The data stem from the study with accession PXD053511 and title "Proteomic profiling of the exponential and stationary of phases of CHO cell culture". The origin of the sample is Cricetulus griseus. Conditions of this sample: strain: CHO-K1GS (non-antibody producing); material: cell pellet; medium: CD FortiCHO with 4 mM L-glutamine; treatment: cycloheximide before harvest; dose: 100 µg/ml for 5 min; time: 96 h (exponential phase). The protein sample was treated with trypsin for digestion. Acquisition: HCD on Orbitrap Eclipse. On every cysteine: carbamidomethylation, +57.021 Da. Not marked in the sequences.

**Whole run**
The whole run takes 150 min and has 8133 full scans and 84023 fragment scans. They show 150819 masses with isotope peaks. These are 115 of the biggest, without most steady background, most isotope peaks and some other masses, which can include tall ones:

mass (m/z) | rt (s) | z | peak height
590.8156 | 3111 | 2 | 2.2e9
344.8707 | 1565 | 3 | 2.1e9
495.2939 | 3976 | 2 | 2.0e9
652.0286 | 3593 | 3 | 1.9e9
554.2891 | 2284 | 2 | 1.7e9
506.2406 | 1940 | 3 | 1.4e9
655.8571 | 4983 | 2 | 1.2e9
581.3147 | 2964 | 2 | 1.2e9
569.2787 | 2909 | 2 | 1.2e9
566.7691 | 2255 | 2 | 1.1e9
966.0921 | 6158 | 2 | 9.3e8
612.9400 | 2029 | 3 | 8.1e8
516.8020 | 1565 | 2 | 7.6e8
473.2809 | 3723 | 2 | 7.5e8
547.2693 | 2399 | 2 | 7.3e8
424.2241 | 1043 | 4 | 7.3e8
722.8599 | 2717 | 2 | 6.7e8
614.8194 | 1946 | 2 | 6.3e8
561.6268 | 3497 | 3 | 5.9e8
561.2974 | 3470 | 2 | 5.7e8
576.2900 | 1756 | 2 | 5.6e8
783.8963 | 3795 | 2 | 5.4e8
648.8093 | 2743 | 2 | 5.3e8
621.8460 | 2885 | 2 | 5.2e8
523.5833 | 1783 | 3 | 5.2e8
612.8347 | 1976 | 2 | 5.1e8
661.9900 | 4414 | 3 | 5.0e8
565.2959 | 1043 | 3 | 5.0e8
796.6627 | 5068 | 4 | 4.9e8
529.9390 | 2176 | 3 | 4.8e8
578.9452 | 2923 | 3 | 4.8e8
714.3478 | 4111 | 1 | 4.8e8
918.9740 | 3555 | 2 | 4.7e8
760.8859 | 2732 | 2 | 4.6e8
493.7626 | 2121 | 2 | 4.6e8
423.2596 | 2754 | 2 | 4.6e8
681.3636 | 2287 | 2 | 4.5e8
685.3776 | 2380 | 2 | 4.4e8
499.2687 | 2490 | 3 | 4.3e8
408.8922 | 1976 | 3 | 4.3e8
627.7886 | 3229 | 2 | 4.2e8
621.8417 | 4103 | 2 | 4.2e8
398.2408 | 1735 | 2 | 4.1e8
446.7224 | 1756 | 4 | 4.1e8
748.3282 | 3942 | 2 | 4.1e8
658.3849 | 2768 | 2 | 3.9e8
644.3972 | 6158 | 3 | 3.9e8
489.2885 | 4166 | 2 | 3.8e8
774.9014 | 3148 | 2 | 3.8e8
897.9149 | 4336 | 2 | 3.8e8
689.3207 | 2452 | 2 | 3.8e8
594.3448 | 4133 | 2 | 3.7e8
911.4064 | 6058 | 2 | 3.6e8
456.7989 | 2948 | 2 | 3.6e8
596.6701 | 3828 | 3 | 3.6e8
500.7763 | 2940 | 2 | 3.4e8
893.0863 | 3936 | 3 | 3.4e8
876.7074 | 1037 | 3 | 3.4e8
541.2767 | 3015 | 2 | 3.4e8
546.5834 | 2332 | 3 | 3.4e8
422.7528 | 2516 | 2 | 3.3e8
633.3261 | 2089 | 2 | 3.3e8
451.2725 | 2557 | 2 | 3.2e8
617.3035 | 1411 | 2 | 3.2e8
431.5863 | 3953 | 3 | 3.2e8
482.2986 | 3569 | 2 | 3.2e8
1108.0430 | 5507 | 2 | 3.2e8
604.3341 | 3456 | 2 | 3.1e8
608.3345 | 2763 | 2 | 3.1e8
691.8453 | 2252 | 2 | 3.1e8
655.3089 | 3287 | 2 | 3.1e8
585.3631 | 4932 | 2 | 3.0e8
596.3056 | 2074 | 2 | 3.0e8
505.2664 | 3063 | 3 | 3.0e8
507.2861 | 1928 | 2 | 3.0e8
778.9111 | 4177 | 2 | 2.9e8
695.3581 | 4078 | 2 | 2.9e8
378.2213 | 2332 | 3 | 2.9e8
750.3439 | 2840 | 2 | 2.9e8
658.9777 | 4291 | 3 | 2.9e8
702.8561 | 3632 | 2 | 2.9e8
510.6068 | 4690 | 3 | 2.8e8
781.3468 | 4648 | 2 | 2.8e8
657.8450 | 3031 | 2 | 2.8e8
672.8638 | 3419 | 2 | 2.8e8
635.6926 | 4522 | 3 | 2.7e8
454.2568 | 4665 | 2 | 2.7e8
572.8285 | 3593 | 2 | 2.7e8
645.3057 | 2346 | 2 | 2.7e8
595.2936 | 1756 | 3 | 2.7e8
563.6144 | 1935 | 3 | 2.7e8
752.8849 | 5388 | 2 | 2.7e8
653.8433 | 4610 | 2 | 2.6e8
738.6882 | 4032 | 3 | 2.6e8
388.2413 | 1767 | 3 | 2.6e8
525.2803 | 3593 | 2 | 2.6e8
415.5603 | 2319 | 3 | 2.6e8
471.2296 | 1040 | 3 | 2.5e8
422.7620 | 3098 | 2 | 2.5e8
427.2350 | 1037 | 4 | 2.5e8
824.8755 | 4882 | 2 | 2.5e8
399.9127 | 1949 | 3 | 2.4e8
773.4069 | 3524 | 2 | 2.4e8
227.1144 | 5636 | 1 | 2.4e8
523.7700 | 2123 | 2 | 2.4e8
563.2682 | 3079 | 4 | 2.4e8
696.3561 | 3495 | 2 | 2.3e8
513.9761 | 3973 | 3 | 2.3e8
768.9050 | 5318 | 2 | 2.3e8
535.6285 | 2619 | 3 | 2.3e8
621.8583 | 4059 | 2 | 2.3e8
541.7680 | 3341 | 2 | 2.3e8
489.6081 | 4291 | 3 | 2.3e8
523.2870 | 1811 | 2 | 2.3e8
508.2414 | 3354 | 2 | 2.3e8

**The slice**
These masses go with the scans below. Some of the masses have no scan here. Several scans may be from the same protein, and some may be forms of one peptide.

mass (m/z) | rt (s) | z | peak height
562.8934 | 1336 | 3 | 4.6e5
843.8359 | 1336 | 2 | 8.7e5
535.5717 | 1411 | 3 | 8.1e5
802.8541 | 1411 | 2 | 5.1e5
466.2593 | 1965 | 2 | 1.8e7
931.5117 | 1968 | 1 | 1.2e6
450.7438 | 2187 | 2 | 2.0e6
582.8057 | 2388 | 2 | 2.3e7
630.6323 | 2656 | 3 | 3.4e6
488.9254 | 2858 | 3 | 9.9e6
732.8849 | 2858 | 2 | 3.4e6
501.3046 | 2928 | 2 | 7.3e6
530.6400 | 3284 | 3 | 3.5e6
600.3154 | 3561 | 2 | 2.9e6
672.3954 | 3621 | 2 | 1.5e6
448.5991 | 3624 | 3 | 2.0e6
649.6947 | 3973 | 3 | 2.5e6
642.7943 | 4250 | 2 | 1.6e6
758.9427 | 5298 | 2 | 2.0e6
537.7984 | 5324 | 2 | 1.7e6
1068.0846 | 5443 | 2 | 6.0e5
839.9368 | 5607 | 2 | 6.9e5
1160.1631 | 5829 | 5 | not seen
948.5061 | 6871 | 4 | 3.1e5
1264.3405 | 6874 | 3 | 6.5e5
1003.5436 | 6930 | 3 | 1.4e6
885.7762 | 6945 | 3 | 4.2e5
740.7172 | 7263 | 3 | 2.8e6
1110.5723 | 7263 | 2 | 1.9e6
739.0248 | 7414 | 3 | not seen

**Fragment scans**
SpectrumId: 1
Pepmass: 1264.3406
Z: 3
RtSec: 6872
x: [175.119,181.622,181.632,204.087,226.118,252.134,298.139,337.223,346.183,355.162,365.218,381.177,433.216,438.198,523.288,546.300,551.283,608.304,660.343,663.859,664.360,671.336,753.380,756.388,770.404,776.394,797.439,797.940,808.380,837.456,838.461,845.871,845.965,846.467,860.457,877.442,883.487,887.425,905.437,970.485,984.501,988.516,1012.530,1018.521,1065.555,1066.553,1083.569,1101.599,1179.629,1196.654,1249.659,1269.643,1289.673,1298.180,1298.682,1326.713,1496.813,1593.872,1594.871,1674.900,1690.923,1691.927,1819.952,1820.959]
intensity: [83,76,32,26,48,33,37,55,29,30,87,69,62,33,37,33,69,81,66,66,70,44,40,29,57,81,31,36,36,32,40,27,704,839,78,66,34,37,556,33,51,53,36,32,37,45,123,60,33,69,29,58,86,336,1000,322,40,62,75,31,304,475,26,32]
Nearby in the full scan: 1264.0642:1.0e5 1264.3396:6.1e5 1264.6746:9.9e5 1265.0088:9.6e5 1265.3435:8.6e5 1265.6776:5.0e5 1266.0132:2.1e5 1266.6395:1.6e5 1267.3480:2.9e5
Peak labels: y1 = 175.12, int(PQ) = 226.12, int(PPG) = 252.13, int(PAE) = 298.14, y3 = 346.18, int(GPAE) = 355.16, int(LPPG) = 365.22, int(PPGE) = 381.18, y4 = 433.22, int(PPGEG) = 438.20, y5 = 546.30, int(PPGEGL) = 551.28, y6 = 660.34, y12++ = 663.86, y12++ M+1 = 664.36, b8-NH3 = 753.38, b8 = 770.40, y15++ = 797.44, y15++ M+1 = 797.94, y16-NH3++ = 837.46, y16++ = 845.97, y16++ M+1 = 846.47, y8 = 860.46, b9 = 883.49, y9 = 988.52, b10 = 1012.53, b11-H2O = 1065.56, b11-H2O M+1 = 1066.55, b11 = 1083.57, y10 = 1101.60, b12-NH3 = 1179.63, b12 = 1196.65, y25++ = 1249.66, y26-NH3++ = 1289.67, y26++ = 1298.18, y26++ M+1 = 1298.68, y12 = 1326.71, y14 = 1496.81, y15 = 1593.87, y15 M+1 = 1594.87, y16 = 1690.92, y16 M+1 = 1691.93, y17 = 1819.95, y17 M+1 = 1820.96
Suggested sequence: VLDLSGNALEALPPGEGLGPAEPPGLPQLQSLNLSGNR
Assignment confidence: 0.99
From: Leucine rich repeat containing 47 (A0A8C2M7L6)

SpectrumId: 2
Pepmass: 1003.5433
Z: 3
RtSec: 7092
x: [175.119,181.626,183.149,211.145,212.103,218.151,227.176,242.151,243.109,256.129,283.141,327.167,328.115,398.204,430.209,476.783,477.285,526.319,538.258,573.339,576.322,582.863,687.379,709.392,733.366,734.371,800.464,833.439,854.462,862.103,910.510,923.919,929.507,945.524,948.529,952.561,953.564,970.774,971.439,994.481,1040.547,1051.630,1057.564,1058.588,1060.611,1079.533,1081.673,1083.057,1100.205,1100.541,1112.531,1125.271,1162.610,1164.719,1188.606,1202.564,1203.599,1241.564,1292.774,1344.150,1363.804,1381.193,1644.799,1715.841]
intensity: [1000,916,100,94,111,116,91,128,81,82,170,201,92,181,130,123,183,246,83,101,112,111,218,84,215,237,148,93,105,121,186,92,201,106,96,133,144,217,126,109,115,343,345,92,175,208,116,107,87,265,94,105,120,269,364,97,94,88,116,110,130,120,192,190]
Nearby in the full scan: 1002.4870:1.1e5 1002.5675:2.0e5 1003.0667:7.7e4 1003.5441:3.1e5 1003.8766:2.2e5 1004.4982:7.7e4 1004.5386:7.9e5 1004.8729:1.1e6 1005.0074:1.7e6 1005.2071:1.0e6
Peak labels: -
Suggested sequence: none found
Seems to contain ions of: NPAFKPILAVIQAGGDNLMQEINQNLAK [z=3] - b2 = 212.10, y2 = 218.15, b3 = 283.14, b4 = 430.21, y5 = 573.34, y6 = 687.38, y7 = 800.46, y8 = 929.51, b9 = 952.56, b10 = 1051.63, y9 = 1057.56, b11 = 1164.72, y10 = 1188.61, b12 = 1292.77, b13 = 1363.80, y15 = 1644.80, y16 = 1715.84

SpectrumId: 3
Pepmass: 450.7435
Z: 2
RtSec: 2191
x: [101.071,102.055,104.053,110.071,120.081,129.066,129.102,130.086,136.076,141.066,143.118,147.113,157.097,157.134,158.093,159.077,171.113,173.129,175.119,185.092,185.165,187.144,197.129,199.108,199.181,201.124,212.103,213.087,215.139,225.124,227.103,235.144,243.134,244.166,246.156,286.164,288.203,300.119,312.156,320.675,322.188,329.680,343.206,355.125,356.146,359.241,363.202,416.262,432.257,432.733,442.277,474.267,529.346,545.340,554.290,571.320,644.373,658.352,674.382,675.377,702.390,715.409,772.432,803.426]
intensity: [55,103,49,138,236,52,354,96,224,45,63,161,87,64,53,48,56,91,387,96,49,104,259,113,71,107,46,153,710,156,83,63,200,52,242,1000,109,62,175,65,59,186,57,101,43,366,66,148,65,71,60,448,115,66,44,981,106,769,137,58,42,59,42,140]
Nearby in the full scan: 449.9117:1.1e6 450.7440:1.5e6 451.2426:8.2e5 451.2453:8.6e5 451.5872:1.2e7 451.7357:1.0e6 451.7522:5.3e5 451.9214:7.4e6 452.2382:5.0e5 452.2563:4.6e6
Peak labels: a1 = 102.06, int(SP-CO) = 157.10, y1-NH3 = 158.09, int(LS-CO) = 173.13, y1 = 175.12, int(SP) = 185.09, int(LS) = 201.12, int(PD) = 213.09, a2 = 215.14, b2-H2O = 225.12, b2 = 243.13, y2 = 246.16, y5++ = 286.16, int(SPD) = 300.12, b3-H2O = 312.16, y6-H2O++ = 320.68, y6++ = 329.68, y3 = 359.24, y4 = 474.27, y5-NH3 = 554.29, y5 = 571.32, y6 = 658.35
Suggested sequence: ELSPDIAR
Assignment confidence: 0.99
From: Leucine rich repeat containing 47 (A0A8C2M7L6)

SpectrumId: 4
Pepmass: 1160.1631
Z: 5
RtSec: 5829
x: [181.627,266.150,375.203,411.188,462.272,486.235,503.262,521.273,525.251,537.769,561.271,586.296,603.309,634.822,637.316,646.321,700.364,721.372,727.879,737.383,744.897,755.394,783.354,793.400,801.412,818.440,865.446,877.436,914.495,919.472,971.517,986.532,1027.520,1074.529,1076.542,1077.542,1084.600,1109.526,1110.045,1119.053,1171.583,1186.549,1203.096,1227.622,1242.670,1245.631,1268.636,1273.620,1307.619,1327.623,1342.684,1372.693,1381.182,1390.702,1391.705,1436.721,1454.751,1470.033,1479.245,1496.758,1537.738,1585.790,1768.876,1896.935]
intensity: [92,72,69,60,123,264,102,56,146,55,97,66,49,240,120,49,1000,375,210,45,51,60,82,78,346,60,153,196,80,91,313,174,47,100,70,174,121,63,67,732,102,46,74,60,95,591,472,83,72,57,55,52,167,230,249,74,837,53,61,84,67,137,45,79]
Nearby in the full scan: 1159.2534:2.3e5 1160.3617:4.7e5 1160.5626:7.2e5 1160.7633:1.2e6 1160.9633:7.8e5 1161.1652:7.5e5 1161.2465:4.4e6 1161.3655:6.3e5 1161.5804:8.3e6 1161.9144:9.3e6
Peak labels: -
Suggested sequence: no reliable match

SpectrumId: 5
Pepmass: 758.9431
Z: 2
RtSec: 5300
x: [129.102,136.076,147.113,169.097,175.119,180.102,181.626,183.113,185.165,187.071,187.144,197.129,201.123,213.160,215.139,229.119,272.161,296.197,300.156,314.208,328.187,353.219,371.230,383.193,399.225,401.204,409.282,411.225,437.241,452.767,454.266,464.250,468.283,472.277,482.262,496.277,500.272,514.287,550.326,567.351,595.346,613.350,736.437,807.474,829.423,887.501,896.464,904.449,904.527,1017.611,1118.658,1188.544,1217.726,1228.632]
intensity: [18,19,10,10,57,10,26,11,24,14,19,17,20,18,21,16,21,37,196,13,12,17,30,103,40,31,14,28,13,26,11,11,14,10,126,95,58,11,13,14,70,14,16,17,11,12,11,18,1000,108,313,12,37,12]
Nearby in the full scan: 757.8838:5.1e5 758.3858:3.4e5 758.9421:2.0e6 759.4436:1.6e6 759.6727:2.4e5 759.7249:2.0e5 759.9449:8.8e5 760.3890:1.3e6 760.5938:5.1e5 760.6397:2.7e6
Peak labels: Y immonium = 136.08, int(PA) = 169.10, y1 = 175.12, int(VT-H2O) = 183.11, int(LV-CO) = 185.17, b2 = 187.07, int(TI-CO) = 187.14, int(TI-H2O) = 197.13, int(VT) = 201.12, int(LV) = 213.16, int(TI) = 215.14, int(DL) = 229.12, a3 = 272.16, int(LVT-H2O) = 296.20, b3 = 300.16, int(LVT) = 314.21, int(DLV) = 328.19, a4 = 371.23, b4 = 399.23, y8++ = 452.77, a5 = 472.28, b5-H2O = 482.26, b5 = 500.27, b6-H2O = 595.35, b6 = 613.35, y6 = 736.44, y7 = 807.47, y8-NH3 = 887.50, y8 = 904.53, y9 = 1017.61, y10 = 1118.66, y11 = 1217.73
Suggested sequence: ADLVTIPAYVTVVR
Assignment confidence: 0.99
From: Leucine rich repeat containing 47 (A0A8C2M7L6)

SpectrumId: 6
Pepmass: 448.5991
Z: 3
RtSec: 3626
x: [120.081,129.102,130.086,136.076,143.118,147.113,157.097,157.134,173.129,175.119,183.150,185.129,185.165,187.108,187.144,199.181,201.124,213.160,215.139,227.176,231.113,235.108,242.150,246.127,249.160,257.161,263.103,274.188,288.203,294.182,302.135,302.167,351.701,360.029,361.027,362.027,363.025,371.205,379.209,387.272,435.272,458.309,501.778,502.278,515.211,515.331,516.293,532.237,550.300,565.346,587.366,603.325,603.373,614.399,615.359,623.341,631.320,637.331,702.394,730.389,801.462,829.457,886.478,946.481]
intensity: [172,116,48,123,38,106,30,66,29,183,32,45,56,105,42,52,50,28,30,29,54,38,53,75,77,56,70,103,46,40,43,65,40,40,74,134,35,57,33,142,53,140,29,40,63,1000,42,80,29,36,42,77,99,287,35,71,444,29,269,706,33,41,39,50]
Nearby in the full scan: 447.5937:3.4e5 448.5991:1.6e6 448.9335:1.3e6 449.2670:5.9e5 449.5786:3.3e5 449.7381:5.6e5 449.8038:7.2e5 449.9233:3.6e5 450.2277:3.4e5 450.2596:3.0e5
Peak labels: int(VG-CO) = 129.10, Y immonium = 136.08, int(VG) = 157.10, int(AI-CO) = 157.13, y1 = 175.12, int(AI) = 185.13, int(IV-CO) = 185.17, a2 = 187.11, int(IV) = 213.16, int(GAI) = 242.15, y2-NH3 = 257.16, y2 = 274.19, b3 = 371.21, y3 = 387.27, y4 = 458.31, y5 = 515.33, int(VRPY) = 516.29, y10++ = 565.35, a5 = 603.33, y6 = 614.40, b5 = 631.32, a6 = 702.39, b6 = 730.39, a7 = 801.46, b7 = 829.46, b8 = 886.48
Suggested sequence: DVRPYVVGAIVR
Assignment confidence: 0.99
From: Leucine rich repeat containing 47 (A0A8C2M7L6)

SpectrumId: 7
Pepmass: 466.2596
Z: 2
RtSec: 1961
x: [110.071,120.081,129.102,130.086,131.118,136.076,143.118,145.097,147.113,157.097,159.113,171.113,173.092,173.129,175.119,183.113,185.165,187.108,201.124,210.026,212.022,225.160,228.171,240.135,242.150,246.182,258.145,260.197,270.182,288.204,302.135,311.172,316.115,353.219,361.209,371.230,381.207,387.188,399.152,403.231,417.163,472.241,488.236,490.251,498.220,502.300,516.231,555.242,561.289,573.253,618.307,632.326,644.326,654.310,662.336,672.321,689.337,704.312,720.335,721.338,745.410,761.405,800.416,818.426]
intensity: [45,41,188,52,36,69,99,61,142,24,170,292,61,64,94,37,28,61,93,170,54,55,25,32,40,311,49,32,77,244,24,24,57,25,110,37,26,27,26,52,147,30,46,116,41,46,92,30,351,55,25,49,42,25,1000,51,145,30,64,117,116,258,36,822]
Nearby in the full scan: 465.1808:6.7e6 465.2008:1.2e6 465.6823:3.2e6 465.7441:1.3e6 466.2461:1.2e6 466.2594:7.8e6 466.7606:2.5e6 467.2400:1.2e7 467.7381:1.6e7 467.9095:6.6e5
Peak labels: y1-H2O = 129.10, y1-NH3 = 130.09, a2 = 143.12, int(TA-CO) = 145.10, y1 = 147.11, int(GV) = 157.10, b2 = 171.11, int(TA) = 173.09, int(VT-CO) = 173.13, int(VT-H2O) = 183.11, int(VT) = 201.12, y2-H2O = 228.17, int(GVT-H2O) = 240.14, y2 = 246.18, int(GVT) = 258.15, b3 = 270.18, int(TAE) = 302.14, int(AED) = 316.12, b4-H2O = 353.22, y3 = 361.21, b4 = 371.23, y7++ = 381.21, int(TAED) = 417.16, y4-H2O = 472.24, y4 = 490.25, y5 = 561.29, y6-H2O = 644.33, y6 = 662.34, y7 = 761.41, y8-H2O = 800.42, y8 = 818.43
Suggested sequence: LGVTAEDVK
Assignment confidence: 0.99
From: Malate dehydrogenase (Mdh1, G3HDQ2)

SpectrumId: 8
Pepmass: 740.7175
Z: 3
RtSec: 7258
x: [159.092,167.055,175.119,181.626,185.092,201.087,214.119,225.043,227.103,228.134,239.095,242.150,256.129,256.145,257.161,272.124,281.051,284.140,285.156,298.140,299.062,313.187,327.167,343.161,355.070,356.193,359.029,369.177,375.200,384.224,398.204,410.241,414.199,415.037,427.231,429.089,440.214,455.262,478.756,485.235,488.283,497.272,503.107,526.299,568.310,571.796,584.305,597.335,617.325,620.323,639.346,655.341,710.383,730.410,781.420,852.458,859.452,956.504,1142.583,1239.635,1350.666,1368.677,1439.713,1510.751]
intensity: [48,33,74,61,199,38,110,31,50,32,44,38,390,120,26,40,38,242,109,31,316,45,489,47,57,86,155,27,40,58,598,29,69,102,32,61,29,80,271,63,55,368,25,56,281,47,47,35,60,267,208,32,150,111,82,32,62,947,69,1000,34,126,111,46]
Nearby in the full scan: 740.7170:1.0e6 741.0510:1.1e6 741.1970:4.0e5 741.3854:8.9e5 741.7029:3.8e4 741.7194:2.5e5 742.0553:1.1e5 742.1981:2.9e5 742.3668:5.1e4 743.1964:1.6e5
Peak labels: W immonium = 159.09, y1 = 175.12, b2 = 185.09, int(AE) = 201.09, int(AAA) = 214.12, int(EP) = 227.10, a3 = 228.13, int(AAV) = 242.15, b3 = 256.13, int(PW-CO) = 256.15, int(AAE) = 272.12, int(PW) = 284.14, int(AAAA) = 285.16, int(AEP) = 298.14, int(AAAV) = 313.19, b4 = 327.17, int(AAAE) = 343.16, int(AAEP) = 369.18, y3 = 375.20, b5 = 398.20, y8++ = 478.76, y4 = 488.28, b6 = 497.27, b7 = 568.31, y9++ = 571.80, y5 = 617.33, y10++ = 620.32, b8 = 639.35, b9 = 710.38, y6 = 730.41, b10 = 781.42, b11 = 852.46, y7 = 859.45, y8 = 956.50, y9 = 1142.58, y10 = 1239.64, y11-H2O = 1350.67, y11 = 1368.68, y12 = 1439.71, y13 = 1510.75
Suggested sequence: [+42.0106]-AAAAAVAAAAAEPWPELELAER
Assignment confidence: 0.99
From: Leucine rich repeat containing 47 (A0A8C2M7L6)

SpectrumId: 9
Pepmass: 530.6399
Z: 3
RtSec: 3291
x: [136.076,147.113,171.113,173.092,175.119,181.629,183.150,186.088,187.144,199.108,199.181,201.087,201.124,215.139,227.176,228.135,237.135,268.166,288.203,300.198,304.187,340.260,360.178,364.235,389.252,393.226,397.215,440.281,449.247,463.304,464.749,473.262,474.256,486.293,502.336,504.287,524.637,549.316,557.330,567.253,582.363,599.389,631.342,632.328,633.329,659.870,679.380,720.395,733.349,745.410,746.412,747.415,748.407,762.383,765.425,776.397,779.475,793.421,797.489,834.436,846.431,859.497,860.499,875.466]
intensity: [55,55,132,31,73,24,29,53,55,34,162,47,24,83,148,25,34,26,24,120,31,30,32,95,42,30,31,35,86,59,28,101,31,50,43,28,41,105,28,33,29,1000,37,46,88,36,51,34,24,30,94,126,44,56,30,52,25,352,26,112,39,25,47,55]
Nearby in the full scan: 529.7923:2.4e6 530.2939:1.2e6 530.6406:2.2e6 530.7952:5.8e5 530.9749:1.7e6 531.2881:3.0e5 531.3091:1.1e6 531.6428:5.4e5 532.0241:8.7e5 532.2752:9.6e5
Peak labels: int(PT-CO) = 171.11, y1 = 175.12, int(LT-CO) = 187.14, int(PT) = 199.11, a2 = 199.18, int(LT) = 215.14, b2 = 227.18, int(HV) = 237.14, y2 = 288.20, y5++ = 300.20, b3 = 364.24, y3 = 389.25, b7++ = 397.22, b4 = 463.30, y4 = 502.34, p-H2O+++ = 524.64, y5-NH3 = 582.36, y5 = 599.39, b6 = 679.38, a7 = 765.43, b7-NH3 = 776.40, y7-H2O = 779.48, b7 = 793.42, y7 = 797.49
Suggested sequence: ILHVSENPTPLTIR
Assignment confidence: 0.99
From: Leucine rich repeat containing 47 (A0A8C2M7L6)
Another precursor seems to contribute: LLNYAPLEK [z=2] - y1 = 147.11, y4 = 486.29, b4 = 504.29, y5 = 557.33, y6 = 720.40, y7 = 834.44

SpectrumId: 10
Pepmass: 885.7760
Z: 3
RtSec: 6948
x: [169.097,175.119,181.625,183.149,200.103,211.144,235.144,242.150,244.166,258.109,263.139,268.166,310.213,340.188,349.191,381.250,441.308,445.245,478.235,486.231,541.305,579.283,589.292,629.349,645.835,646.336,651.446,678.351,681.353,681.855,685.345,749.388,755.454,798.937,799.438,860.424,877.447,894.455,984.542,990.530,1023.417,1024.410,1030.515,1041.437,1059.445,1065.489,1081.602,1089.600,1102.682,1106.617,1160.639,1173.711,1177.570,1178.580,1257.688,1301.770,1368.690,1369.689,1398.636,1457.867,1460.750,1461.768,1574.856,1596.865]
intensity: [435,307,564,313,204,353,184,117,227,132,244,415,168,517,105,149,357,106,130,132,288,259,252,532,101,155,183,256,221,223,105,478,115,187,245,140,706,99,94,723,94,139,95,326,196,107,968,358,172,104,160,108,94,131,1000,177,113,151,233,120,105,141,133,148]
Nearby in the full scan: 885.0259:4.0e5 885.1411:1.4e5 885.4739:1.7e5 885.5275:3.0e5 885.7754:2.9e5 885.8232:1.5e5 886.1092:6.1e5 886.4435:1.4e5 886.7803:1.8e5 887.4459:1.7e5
Peak labels: int(PA) = 169.10, int(PL-CO) = 183.15, int(QA) = 200.10, int(PL) = 211.14, a2 = 235.14, int(IQ) = 242.15, b2 = 263.14, int(PAV) = 268.17, int(PLE) = 340.19, y3 = 349.19, int(PAVI) = 381.25, y4 = 478.24, y5 = 579.28, y12++ = 629.35, y6 = 678.35, y7 = 749.39, y15++ = 798.94, y15++ M+1 = 799.44, y8-NH3 = 860.42, y8 = 877.45, y9 = 990.53, b9-H2O = 1041.44, b9 = 1059.45, y10 = 1089.60, y11 = 1160.64, y12 = 1257.69, b12 = 1398.64, y15 = 1596.87
Suggested sequence: VYMDYNATTPLEPAVIQAVTEAMK
Assignment confidence: 0.99
From: Selenocysteine lyase (Scly, A0A9J7FBW9)

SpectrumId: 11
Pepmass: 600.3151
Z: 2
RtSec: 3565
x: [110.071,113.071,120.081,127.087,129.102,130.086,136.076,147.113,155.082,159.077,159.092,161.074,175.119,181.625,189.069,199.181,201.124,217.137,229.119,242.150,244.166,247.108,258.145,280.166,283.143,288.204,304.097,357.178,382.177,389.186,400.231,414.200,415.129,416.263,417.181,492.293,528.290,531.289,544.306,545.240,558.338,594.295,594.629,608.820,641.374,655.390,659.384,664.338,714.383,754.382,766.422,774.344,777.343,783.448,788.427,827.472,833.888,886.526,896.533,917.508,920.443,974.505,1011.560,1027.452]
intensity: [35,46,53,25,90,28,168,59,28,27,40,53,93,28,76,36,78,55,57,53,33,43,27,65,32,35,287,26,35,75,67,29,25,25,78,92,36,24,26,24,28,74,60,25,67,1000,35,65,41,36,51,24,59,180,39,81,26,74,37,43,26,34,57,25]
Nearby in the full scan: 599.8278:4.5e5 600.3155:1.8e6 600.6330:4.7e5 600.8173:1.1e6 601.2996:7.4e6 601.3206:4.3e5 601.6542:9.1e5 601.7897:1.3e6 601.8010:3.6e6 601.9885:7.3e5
Peak labels: int(PG-CO) = 127.09, int(PG) = 155.08, a2 = 161.07, y1 = 175.12, b2 = 189.07, int(DL-CO) = 201.12, int(DL) = 229.12, int(LQ) = 242.15, int(QPG) = 283.14, y2 = 288.20, b3 = 304.10, int(DLQ) = 357.18, a4 = 389.19, b4 = 417.18, b5 = 545.24, y5 = 558.34, y6 = 655.39, y7-NH3 = 766.42, y7 = 783.45, y8 = 896.53, y9 = 1011.56
Suggested sequence: GMDLQPGNVLR
Assignment confidence: 0.99
From: Leucine rich repeat containing 47 (A0A8C2M7L6)

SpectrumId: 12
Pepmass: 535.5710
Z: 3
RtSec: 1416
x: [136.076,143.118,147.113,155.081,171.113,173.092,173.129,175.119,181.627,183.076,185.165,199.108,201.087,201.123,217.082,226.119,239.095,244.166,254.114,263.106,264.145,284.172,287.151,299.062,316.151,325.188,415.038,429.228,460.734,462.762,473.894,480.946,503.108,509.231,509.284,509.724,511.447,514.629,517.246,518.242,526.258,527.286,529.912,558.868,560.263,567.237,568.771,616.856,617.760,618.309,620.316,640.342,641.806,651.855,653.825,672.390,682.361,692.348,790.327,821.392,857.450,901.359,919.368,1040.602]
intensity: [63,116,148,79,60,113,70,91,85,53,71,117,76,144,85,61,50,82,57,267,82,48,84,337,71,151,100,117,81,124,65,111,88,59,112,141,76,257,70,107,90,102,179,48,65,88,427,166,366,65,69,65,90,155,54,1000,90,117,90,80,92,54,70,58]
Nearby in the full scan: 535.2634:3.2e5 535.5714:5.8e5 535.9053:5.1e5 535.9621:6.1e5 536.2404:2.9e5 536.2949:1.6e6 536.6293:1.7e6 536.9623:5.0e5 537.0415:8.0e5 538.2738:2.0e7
Peak labels: y1 = 147.11, a2 = 173.09, b2-H2O = 183.08, b2 = 201.09, b3-H2O = 254.11, y2 = 284.17, int(VTD) = 316.15, y8-H3PO4++ = 460.73, y4 = 509.28, y8++ = 509.72, y9-H3PO4++ = 518.24, y9++ = 567.24, y10-H3PO4++ = 568.77, y10++ = 617.76, y11-H3PO4++ = 618.31, y12-H3PO4++ = 653.83, y6-H3PO4 = 692.35, y6 = 790.33, y7-H3PO4 = 821.39, y7-H2O = 901.36, y7 = 919.37
Suggested sequence: EAAVTDVENS[+79.9663]PQHK
Assignment confidence: 0.95
From: PIN2/TERF1-interacting telomerase inhibitor 1 isoform X1 (Pinx1, A0A9J7J7V0)

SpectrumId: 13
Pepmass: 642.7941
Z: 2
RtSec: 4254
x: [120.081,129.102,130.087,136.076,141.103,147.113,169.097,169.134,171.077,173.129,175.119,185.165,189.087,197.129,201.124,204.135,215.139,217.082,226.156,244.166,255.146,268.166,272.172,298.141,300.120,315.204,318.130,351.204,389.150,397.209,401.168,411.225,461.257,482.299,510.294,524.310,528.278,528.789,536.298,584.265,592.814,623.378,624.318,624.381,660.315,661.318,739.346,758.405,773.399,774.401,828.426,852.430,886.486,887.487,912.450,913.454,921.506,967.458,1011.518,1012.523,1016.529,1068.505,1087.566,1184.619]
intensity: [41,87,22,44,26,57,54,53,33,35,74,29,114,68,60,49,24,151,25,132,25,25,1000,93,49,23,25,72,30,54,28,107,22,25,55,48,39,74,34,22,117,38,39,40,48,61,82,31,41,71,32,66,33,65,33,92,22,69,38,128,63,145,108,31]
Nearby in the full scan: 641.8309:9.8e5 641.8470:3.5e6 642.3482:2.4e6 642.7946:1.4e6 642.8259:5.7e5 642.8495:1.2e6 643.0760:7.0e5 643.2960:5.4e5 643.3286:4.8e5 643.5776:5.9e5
Peak labels: F immonium = 120.08, y1-H2O = 129.10, y1-NH3 = 130.09, y1 = 147.11, a2 = 189.09, y2 = 204.14, b2 = 217.08, b3-H2O = 300.12, b3 = 318.13, y3 = 351.20, int(LDC) = 389.15, y5 = 624.32, y6 = 739.35, y7 = 852.43, y8 = 967.46, y9 = 1068.51
Suggested sequence: SETDLDCIFGK
Assignment confidence: 0.99
From: PIN2/TERF1-interacting telomerase inhibitor 1 isoform X1 (Pinx1, A0A9J7J7V0)
Another precursor seems to contribute: VPAELICLDPR [z=2] - y1 = 175.12, b2 = 197.13, b3 = 268.17, y2 = 272.17, b4 = 397.21, b5 = 510.29, b6 = 623.38, y5 = 660.32, y6 = 773.40, y7 = 886.49, b9 = 1011.52

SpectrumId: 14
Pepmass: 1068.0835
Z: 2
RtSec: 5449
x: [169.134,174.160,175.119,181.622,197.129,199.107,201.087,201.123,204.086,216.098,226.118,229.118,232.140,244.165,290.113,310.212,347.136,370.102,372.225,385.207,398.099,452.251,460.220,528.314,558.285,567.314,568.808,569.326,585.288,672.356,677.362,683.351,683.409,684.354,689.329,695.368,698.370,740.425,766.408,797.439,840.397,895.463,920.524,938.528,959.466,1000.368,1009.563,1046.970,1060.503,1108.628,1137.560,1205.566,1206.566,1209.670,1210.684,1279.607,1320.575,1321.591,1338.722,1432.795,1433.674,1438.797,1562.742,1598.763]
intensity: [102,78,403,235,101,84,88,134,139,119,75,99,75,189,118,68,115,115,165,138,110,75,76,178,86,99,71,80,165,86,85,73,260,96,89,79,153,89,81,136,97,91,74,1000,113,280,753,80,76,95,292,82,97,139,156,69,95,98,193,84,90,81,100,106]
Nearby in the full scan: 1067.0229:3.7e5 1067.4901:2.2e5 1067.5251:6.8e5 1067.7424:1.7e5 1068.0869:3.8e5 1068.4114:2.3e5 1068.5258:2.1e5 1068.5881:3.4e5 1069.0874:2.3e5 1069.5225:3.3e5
Peak labels: int(APG) = 226.12, y2 = 244.17, y4 = 372.23, b4 = 385.21, int(PGTPTI) = 567.31, b6 = 569.33, y7 = 683.41, b7 = 698.37, b8 = 797.44, y10-H2O = 920.52, y10 = 938.53, y11 = 1009.56, y12 = 1108.63, y13 = 1209.67, y13 M+1 = 1210.68, y14 = 1338.72
Suggested sequence: GVIDLAEVETVAPGTPTIGAPK
Assignment confidence: 0.98
From: Myotubularin-related protein 5 (I79_017756, G3I2W1)

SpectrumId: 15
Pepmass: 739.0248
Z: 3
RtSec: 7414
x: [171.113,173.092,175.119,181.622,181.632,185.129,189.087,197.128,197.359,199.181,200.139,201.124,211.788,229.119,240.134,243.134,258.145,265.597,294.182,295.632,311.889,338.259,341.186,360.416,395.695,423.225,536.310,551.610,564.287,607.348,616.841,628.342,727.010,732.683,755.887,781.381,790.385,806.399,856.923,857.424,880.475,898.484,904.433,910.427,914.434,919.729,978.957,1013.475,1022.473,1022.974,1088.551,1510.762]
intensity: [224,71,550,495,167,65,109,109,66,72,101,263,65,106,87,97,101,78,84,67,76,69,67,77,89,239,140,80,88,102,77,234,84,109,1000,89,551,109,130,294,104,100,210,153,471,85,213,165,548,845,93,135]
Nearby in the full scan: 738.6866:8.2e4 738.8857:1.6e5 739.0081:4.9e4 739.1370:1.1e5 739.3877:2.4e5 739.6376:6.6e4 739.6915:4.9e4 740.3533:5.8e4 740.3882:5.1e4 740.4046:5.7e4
Peak labels: -
Suggested sequence: unidentified
Seems to contain ions of: EAIETIVAAMSNLVPPVELANPENQFR [z=4] - y1 = 175.12, y4 = 564.29, y6 = 790.39, b9 = 898.48, y7 = 904.43, y9 = 1088.55, y13 = 1510.76

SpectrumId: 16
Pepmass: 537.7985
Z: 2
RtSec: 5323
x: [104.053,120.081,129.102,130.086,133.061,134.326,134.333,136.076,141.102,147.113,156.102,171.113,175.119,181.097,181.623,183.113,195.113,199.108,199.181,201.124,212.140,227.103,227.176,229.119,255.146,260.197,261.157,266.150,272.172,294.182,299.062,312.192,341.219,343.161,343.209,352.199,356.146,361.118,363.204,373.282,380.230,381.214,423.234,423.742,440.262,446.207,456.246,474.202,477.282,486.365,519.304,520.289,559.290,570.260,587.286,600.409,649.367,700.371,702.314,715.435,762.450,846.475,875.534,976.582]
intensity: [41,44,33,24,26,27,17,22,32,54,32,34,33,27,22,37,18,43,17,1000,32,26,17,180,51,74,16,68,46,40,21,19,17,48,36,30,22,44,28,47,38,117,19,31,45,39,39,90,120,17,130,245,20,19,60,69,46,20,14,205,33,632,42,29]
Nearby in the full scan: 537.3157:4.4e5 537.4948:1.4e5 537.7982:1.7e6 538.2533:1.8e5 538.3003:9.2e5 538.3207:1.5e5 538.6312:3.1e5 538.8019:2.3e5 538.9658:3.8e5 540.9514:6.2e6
Peak labels: M immonium = 104.05, y1-H2O = 129.10, y1-NH3 = 130.09, y1 = 147.11, int(LI-CO) = 199.18, a2 = 201.12, int(LI) = 227.18, b2 = 229.12, y2 = 260.20, int(NLI) = 341.22, int(DNL) = 343.16, int(MDN) = 361.12, y3 = 373.28, y7++ = 423.74, int(DNLI) = 456.25, int(IMDN) = 474.20, y4 = 486.37, y5 = 600.41, b6 = 702.31, y6 = 715.44, y7 = 846.48
Suggested sequence: DIMDNLILK
Assignment confidence: 0.99
From: Leucine rich repeat containing 47 (A0A8C2M7L6)

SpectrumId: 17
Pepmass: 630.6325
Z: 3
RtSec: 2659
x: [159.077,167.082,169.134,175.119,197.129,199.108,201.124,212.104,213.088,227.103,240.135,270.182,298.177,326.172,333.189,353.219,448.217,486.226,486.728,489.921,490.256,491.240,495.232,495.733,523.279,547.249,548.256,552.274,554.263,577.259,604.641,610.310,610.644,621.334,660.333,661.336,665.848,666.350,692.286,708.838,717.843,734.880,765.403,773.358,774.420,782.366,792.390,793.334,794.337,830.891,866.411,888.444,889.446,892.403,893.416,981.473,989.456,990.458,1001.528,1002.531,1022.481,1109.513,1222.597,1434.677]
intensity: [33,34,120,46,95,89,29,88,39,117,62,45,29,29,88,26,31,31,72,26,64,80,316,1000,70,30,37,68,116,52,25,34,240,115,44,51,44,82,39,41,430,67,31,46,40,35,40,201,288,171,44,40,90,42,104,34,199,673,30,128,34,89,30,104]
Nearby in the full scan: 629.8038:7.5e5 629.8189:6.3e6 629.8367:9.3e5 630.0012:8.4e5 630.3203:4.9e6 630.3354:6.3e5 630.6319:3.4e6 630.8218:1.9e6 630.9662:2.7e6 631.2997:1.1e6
Peak labels: b2 = 159.08, b3-H2O = 212.10, y14+++ = 554.26, y12-H2O++ = 708.84, y12++ = 717.84, y13-H2O++ = 773.36, y13++ = 782.37, y6 = 792.39, y14++ = 830.89, y15++ = 866.41, y8 = 1022.48, y9 = 1109.51, y10 = 1222.60, y12 = 1434.68
Suggested sequence: ASAPEPDISETSDEWKK
Assignment confidence: 0.99
From: PIN2/TERF1-interacting telomerase inhibitor 1 isoform X1 (Pinx1, A0A9J7J7V0)

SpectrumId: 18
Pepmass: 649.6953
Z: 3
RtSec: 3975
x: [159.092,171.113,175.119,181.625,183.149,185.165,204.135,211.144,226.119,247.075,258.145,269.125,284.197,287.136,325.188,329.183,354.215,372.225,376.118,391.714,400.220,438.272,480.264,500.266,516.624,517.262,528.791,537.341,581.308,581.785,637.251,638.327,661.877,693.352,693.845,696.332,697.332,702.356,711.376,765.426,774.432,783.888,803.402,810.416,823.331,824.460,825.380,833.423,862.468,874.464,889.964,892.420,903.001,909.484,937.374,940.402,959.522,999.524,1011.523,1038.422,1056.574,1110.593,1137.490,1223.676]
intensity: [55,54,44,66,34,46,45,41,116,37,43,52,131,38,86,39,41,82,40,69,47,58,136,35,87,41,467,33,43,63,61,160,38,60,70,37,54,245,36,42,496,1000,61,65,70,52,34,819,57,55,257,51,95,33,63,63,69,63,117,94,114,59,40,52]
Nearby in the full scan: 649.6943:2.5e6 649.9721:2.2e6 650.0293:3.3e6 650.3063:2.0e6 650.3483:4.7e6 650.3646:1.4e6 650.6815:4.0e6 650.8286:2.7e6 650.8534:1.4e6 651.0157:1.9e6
Peak labels: y2 = 204.14, int(SGL) = 258.15, b4-H2O = 269.13, b4 = 287.14, int(PQV) = 325.19, int(ASGL) = 329.18, a5 = 372.23, b5 = 400.22, int(LPQV) = 438.27, b11-NH3++ = 528.79, int(PQVLV) = 537.34, y13++ = 661.88, y15-H2O++ = 765.43, y15++ = 774.43, y9 = 874.46, y18++ = 903.00, y10 = 1011.52, y11 = 1110.59, y12 = 1223.68
Suggested sequence: AASGLPQVLVHTDAAQALGK
Assignment confidence: 0.90
From: Selenocysteine lyase (Scly, A0A9J7FBW9)
Another precursor seems to contribute: KVPGVTAIELDEDTGTFR [z=3] - y1 = 175.12, y5 = 581.31, y6 = 696.33, y7 = 825.38, y8 = 940.40

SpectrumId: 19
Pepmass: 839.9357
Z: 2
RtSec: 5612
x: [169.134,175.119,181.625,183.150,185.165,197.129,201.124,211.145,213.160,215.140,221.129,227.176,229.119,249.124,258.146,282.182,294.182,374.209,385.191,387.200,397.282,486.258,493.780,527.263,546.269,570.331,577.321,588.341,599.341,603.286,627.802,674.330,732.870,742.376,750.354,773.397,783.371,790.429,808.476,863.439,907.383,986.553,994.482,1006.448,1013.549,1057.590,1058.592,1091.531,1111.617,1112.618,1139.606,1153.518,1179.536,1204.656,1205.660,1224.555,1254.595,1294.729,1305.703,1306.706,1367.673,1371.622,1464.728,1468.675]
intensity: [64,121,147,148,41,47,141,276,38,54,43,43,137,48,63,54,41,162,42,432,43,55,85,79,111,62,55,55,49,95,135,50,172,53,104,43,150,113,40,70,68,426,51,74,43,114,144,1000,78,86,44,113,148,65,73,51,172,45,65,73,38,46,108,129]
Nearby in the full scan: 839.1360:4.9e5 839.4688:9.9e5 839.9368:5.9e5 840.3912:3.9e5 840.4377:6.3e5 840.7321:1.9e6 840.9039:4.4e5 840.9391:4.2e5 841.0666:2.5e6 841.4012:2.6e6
Peak labels: y1 = 175.12, b2-H2O = 197.13, b2 = 215.14, b3-H2O = 294.18, int(PLY) = 374.21, y5 = 546.27, b5-H2O = 570.33, b5 = 588.34, y6 = 603.29, y11++ = 627.80, y13++ = 732.87, y7 = 750.35, y8 = 863.44, y9 = 994.48, y10 = 1091.53, y11 = 1254.60, y12 = 1367.67, y13 = 1464.73
Suggested sequence: LTPLYPMLFGGGQER
Assignment confidence: 0.99
From: Selenocysteine lyase (Scly, A0A9J7FBW9)
Another precursor seems to contribute: VETGVLKPGMVVTFAPVNVTTEVK [z=3] - b2 = 229.12, b5 = 486.26, y5 = 577.32, b6 = 599.34, y7 = 790.43, y9 = 986.55, y10 = 1057.59, b11 = 1111.62, y11 = 1204.66, y12 = 1305.70

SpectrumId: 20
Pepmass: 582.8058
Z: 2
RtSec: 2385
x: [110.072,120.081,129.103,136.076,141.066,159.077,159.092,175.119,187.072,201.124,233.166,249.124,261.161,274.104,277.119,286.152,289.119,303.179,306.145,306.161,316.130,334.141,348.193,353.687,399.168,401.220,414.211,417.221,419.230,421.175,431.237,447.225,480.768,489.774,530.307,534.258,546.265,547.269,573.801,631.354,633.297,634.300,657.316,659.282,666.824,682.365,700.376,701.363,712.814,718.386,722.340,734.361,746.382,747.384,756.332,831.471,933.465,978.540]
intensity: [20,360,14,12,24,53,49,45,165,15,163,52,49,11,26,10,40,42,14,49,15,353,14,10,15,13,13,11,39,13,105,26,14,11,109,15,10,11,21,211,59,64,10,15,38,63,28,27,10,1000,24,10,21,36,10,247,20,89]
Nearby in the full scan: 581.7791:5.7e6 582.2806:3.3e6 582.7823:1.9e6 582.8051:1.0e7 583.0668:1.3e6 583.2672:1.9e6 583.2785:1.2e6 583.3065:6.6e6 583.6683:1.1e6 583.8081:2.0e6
Peak labels: F immonium = 120.08, a2 = 159.08, y1 = 175.12, b2 = 187.07, int(IS) = 201.12, int(FI-CO) = 233.17, int(EF-CO) = 249.12, int(FI) = 261.16, int(EF) = 277.12, y2-NH3 = 286.15, y2 = 303.18, a3 = 306.15, b3-H2O = 316.13, b3 = 334.14, int(FIS) = 348.19, y3-NH3 = 414.21, a4 = 419.23, y3 = 431.24, b4 = 447.23, y8-H2O++ = 480.77, y8++ = 489.77, y4 = 530.31, b5 = 534.26, p-H2O++ = 573.80, y5 = 631.35, y6-H2O = 700.38, y6-NH3 = 701.36, y6 = 718.39, y7 = 831.47, y8 = 978.54
Suggested sequence: GEFISTVQQR
Assignment confidence: 0.99
From: Malate dehydrogenase (Mdh1, G3HDQ2)

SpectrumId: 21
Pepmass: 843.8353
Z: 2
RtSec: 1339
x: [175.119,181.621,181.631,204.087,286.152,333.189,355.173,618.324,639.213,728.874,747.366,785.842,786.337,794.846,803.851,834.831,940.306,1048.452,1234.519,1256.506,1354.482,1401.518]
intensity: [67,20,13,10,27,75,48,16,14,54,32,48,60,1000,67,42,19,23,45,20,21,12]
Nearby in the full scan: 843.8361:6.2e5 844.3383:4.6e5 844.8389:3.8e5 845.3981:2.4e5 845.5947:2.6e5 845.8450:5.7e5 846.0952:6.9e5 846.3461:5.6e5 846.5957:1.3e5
Peak labels: y1 = 175.12, b2 = 286.15, y3 = 333.19, b3-H3PO4 = 355.17, y6 = 618.32, b5 = 639.21, y7 = 747.37, p-H3PO4++ = 794.85, p-H2O++ = 834.83, b8 = 940.31, y10 = 1048.45, y12 = 1234.52, b12-H3PO4 = 1256.51, b12 = 1354.48, y13 = 1401.52
Suggested sequence: RES[+79.9663]GEGEDEVADSAR
Assignment confidence: 0.99
From: Leucine rich repeat containing 47 (A0A8C2M7L6)

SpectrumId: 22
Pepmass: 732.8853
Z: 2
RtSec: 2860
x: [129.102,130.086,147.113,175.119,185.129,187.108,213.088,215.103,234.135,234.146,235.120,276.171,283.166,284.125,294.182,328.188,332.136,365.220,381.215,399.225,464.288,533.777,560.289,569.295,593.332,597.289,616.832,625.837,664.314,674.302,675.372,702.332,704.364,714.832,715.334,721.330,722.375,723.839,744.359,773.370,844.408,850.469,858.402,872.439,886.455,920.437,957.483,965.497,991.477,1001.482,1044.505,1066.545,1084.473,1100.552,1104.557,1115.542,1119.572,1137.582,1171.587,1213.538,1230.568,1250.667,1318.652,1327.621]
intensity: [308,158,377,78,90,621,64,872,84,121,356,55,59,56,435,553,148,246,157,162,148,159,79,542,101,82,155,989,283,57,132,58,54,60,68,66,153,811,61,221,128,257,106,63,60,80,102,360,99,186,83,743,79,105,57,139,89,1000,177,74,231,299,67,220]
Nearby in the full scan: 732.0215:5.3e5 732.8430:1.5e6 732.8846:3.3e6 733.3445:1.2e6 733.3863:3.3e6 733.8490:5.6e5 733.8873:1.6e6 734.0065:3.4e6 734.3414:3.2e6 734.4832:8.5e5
Peak labels: y1-H2O = 129.10, y1-NH3 = 130.09, y1 = 147.11, int(IA) = 185.13, a2 = 187.11, b2 = 215.10, y2-H2O = 276.17, y2 = 294.18, b3 = 328.19, y3 = 365.22, b4-H2O = 381.22, b4 = 399.23, y4 = 464.29, y9++ = 533.78, y10-H2O++ = 560.29, y10++ = 569.30, y5 = 593.33, b6-H2O = 597.29, y11-H2O++ = 616.83, y11++ = 625.84, y12++ = 675.37, y6-H2O = 704.36, y6 = 722.38, y7 = 850.47, b8 = 872.44, y8 = 965.50, b9 = 1001.48, y9 = 1066.55, b10 = 1100.55, y10-H2O = 1119.57, y10 = 1137.58, b11 = 1171.59, y11 = 1250.67, b12 = 1318.65
Suggested sequence: DVIATDKEEVAFK
Assignment confidence: 0.99
From: Malate dehydrogenase (Mdh1, G3HDQ2)
Another precursor seems to contribute: HPDASVNFSEFSK [z=2] - y2 = 234.15, b2 = 235.12, b7 = 721.33, y6 = 744.36, y7 = 858.40, y9 = 1044.51, b10 = 1084.47, y10 = 1115.54, y11 = 1230.57, y12 = 1327.62

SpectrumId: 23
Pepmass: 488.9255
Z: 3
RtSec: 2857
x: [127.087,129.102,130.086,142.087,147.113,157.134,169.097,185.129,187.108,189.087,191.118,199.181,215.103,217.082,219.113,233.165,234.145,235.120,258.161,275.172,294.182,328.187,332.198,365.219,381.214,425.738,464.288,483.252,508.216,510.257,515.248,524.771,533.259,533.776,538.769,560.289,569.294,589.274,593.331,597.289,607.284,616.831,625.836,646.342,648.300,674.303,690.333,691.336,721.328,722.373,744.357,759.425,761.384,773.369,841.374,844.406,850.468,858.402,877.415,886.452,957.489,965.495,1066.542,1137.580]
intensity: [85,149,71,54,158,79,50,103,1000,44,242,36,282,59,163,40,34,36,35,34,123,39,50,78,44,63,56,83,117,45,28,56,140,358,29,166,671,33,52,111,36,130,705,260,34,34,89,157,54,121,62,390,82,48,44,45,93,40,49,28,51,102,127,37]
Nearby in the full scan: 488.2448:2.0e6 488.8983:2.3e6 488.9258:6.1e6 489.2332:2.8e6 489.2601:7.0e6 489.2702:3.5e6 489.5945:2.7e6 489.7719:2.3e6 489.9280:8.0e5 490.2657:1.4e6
Same neutral mass as scan 22, at another charge and at about the same time. Recurring here: that scan's y6, y7, y8, y9, y9++, y10, y10++ and y11++.
Peak labels: y1-H2O = 129.10, y1-NH3 = 130.09, y1 = 147.11, int(IA-CO) = 157.13, int(IA) = 185.13, a2 = 187.11, int(TD-CO) = 189.09, int(AF-CO) = 191.12, b2 = 215.10, int(TD) = 217.08, int(AF) = 219.11, y2 = 294.18, b3 = 328.19, y3 = 365.22, b4-H2O = 381.21, y7++ = 425.74, y4 = 464.29, y8++ = 483.25, y9-H2O++ = 524.77, y9++ = 533.78, y10-H2O++ = 560.29, y10++ = 569.29, y5 = 593.33, b6-H2O = 597.29, y11-H2O++ = 616.83, y11++ = 625.84, y6 = 722.37, y7 = 850.47, y8 = 965.50, y9 = 1066.54, y10 = 1137.58
Suggested sequence: DVIATDKEEVAFK
Assignment confidence: 0.99
From: Malate dehydrogenase (Mdh1, G3HDQ2)
Another precursor seems to contribute: HPDASVNFSEFSK [z=3] - y2 = 234.15, b2 = 235.12, b5 = 508.22, y4 = 510.26, b6 = 607.28, b7 = 721.33, y6 = 744.36, y7 = 858.40

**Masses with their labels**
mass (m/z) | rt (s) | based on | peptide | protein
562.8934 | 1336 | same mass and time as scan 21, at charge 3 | RES[+79.9663]GEGEDEVADSAR | Leucine rich repeat containing 47 (A0A8C2M7L6)
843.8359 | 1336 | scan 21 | RES[+79.9663]GEGEDEVADSAR | Leucine rich repeat containing 47 (A0A8C2M7L6)
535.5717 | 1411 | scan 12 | EAAVTDVENS[+79.9663]PQHK | Pinx1
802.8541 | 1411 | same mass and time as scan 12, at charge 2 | EAAVTDVENS[+79.9663]PQHK | Pinx1
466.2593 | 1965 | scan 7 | LGVTAEDVK | Mdh1
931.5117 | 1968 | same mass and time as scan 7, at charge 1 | LGVTAEDVK | Mdh1
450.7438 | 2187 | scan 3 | ELSPDIAR | Leucine rich repeat containing 47 (A0A8C2M7L6)
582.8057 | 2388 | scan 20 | GEFISTVQQR | Mdh1
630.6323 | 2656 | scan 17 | ASAPEPDISETSDEWKK | Pinx1
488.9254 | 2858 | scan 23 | DVIATDKEEVAFK | Mdh1
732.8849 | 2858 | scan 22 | DVIATDKEEVAFK | Mdh1
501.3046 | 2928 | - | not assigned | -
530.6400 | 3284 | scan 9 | ILHVSENPTPLTIR | Leucine rich repeat containing 47 (A0A8C2M7L6)
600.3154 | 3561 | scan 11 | GMDLQPGNVLR | Leucine rich repeat containing 47 (A0A8C2M7L6)
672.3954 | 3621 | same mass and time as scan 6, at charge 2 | DVRPYVVGAIVR | Leucine rich repeat containing 47 (A0A8C2M7L6)
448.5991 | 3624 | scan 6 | DVRPYVVGAIVR | Leucine rich repeat containing 47 (A0A8C2M7L6)
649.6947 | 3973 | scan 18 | AASGLPQVLVHTDAAQALGK | Scly
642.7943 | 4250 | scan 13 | SETDLDCIFGK | Pinx1
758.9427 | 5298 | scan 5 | ADLVTIPAYVTVVR | Leucine rich repeat containing 47 (A0A8C2M7L6)
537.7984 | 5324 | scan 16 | DIMDNLILK | Leucine rich repeat containing 47 (A0A8C2M7L6)
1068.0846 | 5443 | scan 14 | GVIDLAEVETVAPGTPTIGAPK | Myotubularin-related protein 5 (G3I2W1)
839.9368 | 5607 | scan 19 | LTPLYPMLFGGGQER | Scly
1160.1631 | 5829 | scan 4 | not assigned | -
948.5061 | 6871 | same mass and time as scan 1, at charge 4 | VLDLSGNALEALPPGEGLGPAEPPGLPQLQSLNLSGNR | Leucine rich repeat containing 47 (A0A8C2M7L6)
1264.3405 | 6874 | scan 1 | VLDLSGNALEALPPGEGLGPAEPPGLPQLQSLNLSGNR | Leucine rich repeat containing 47 (A0A8C2M7L6)
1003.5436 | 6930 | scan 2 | not assigned | -
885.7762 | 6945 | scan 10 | VYMDYNATTPLEPAVIQAVTEAMK | Scly
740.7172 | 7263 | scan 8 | [+42.0106]-AAAAAVAAAAAEPWPELELAER | Leucine rich repeat containing 47 (A0A8C2M7L6)
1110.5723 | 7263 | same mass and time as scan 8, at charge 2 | [+42.0106]-AAAAAVAAAAAEPWPELELAER | Leucine rich repeat containing 47 (A0A8C2M7L6)
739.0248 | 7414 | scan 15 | not assigned | -

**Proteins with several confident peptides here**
- Scans 1, 3, 5, 6, 8, 9, 11, 16 and 21: 9 peptides of Leucine rich repeat containing 47 (A0A8C2M7L6). These scans cover residues 58-79, 164-201, 254-261, 350-364, 369-382, 389-411, 552-560 and 627-640 of its 640 residues.
- Scans 7, 20, 22 and 23: 3 peptides of Malate dehydrogenase (Mdh1, G3HDQ2). These scans cover residues 67-79, 171-179 and 221-230 of its 334 residues.
- Scans 10, 18 and 19: 3 peptides of Selenocysteine lyase (Scly, A0A9J7FBW9). These scans cover residues 51-74, 240-259 and 295-309 of its 463 residues.
- Scans 12, 13 and 17: 3 peptides of PIN2/TERF1-interacting telomerase inhibitor 1 isoform X1 (Pinx1, A0A9J7J7V0). These scans cover residues 139-149, 221-237 and 244-257 of its 351 residues.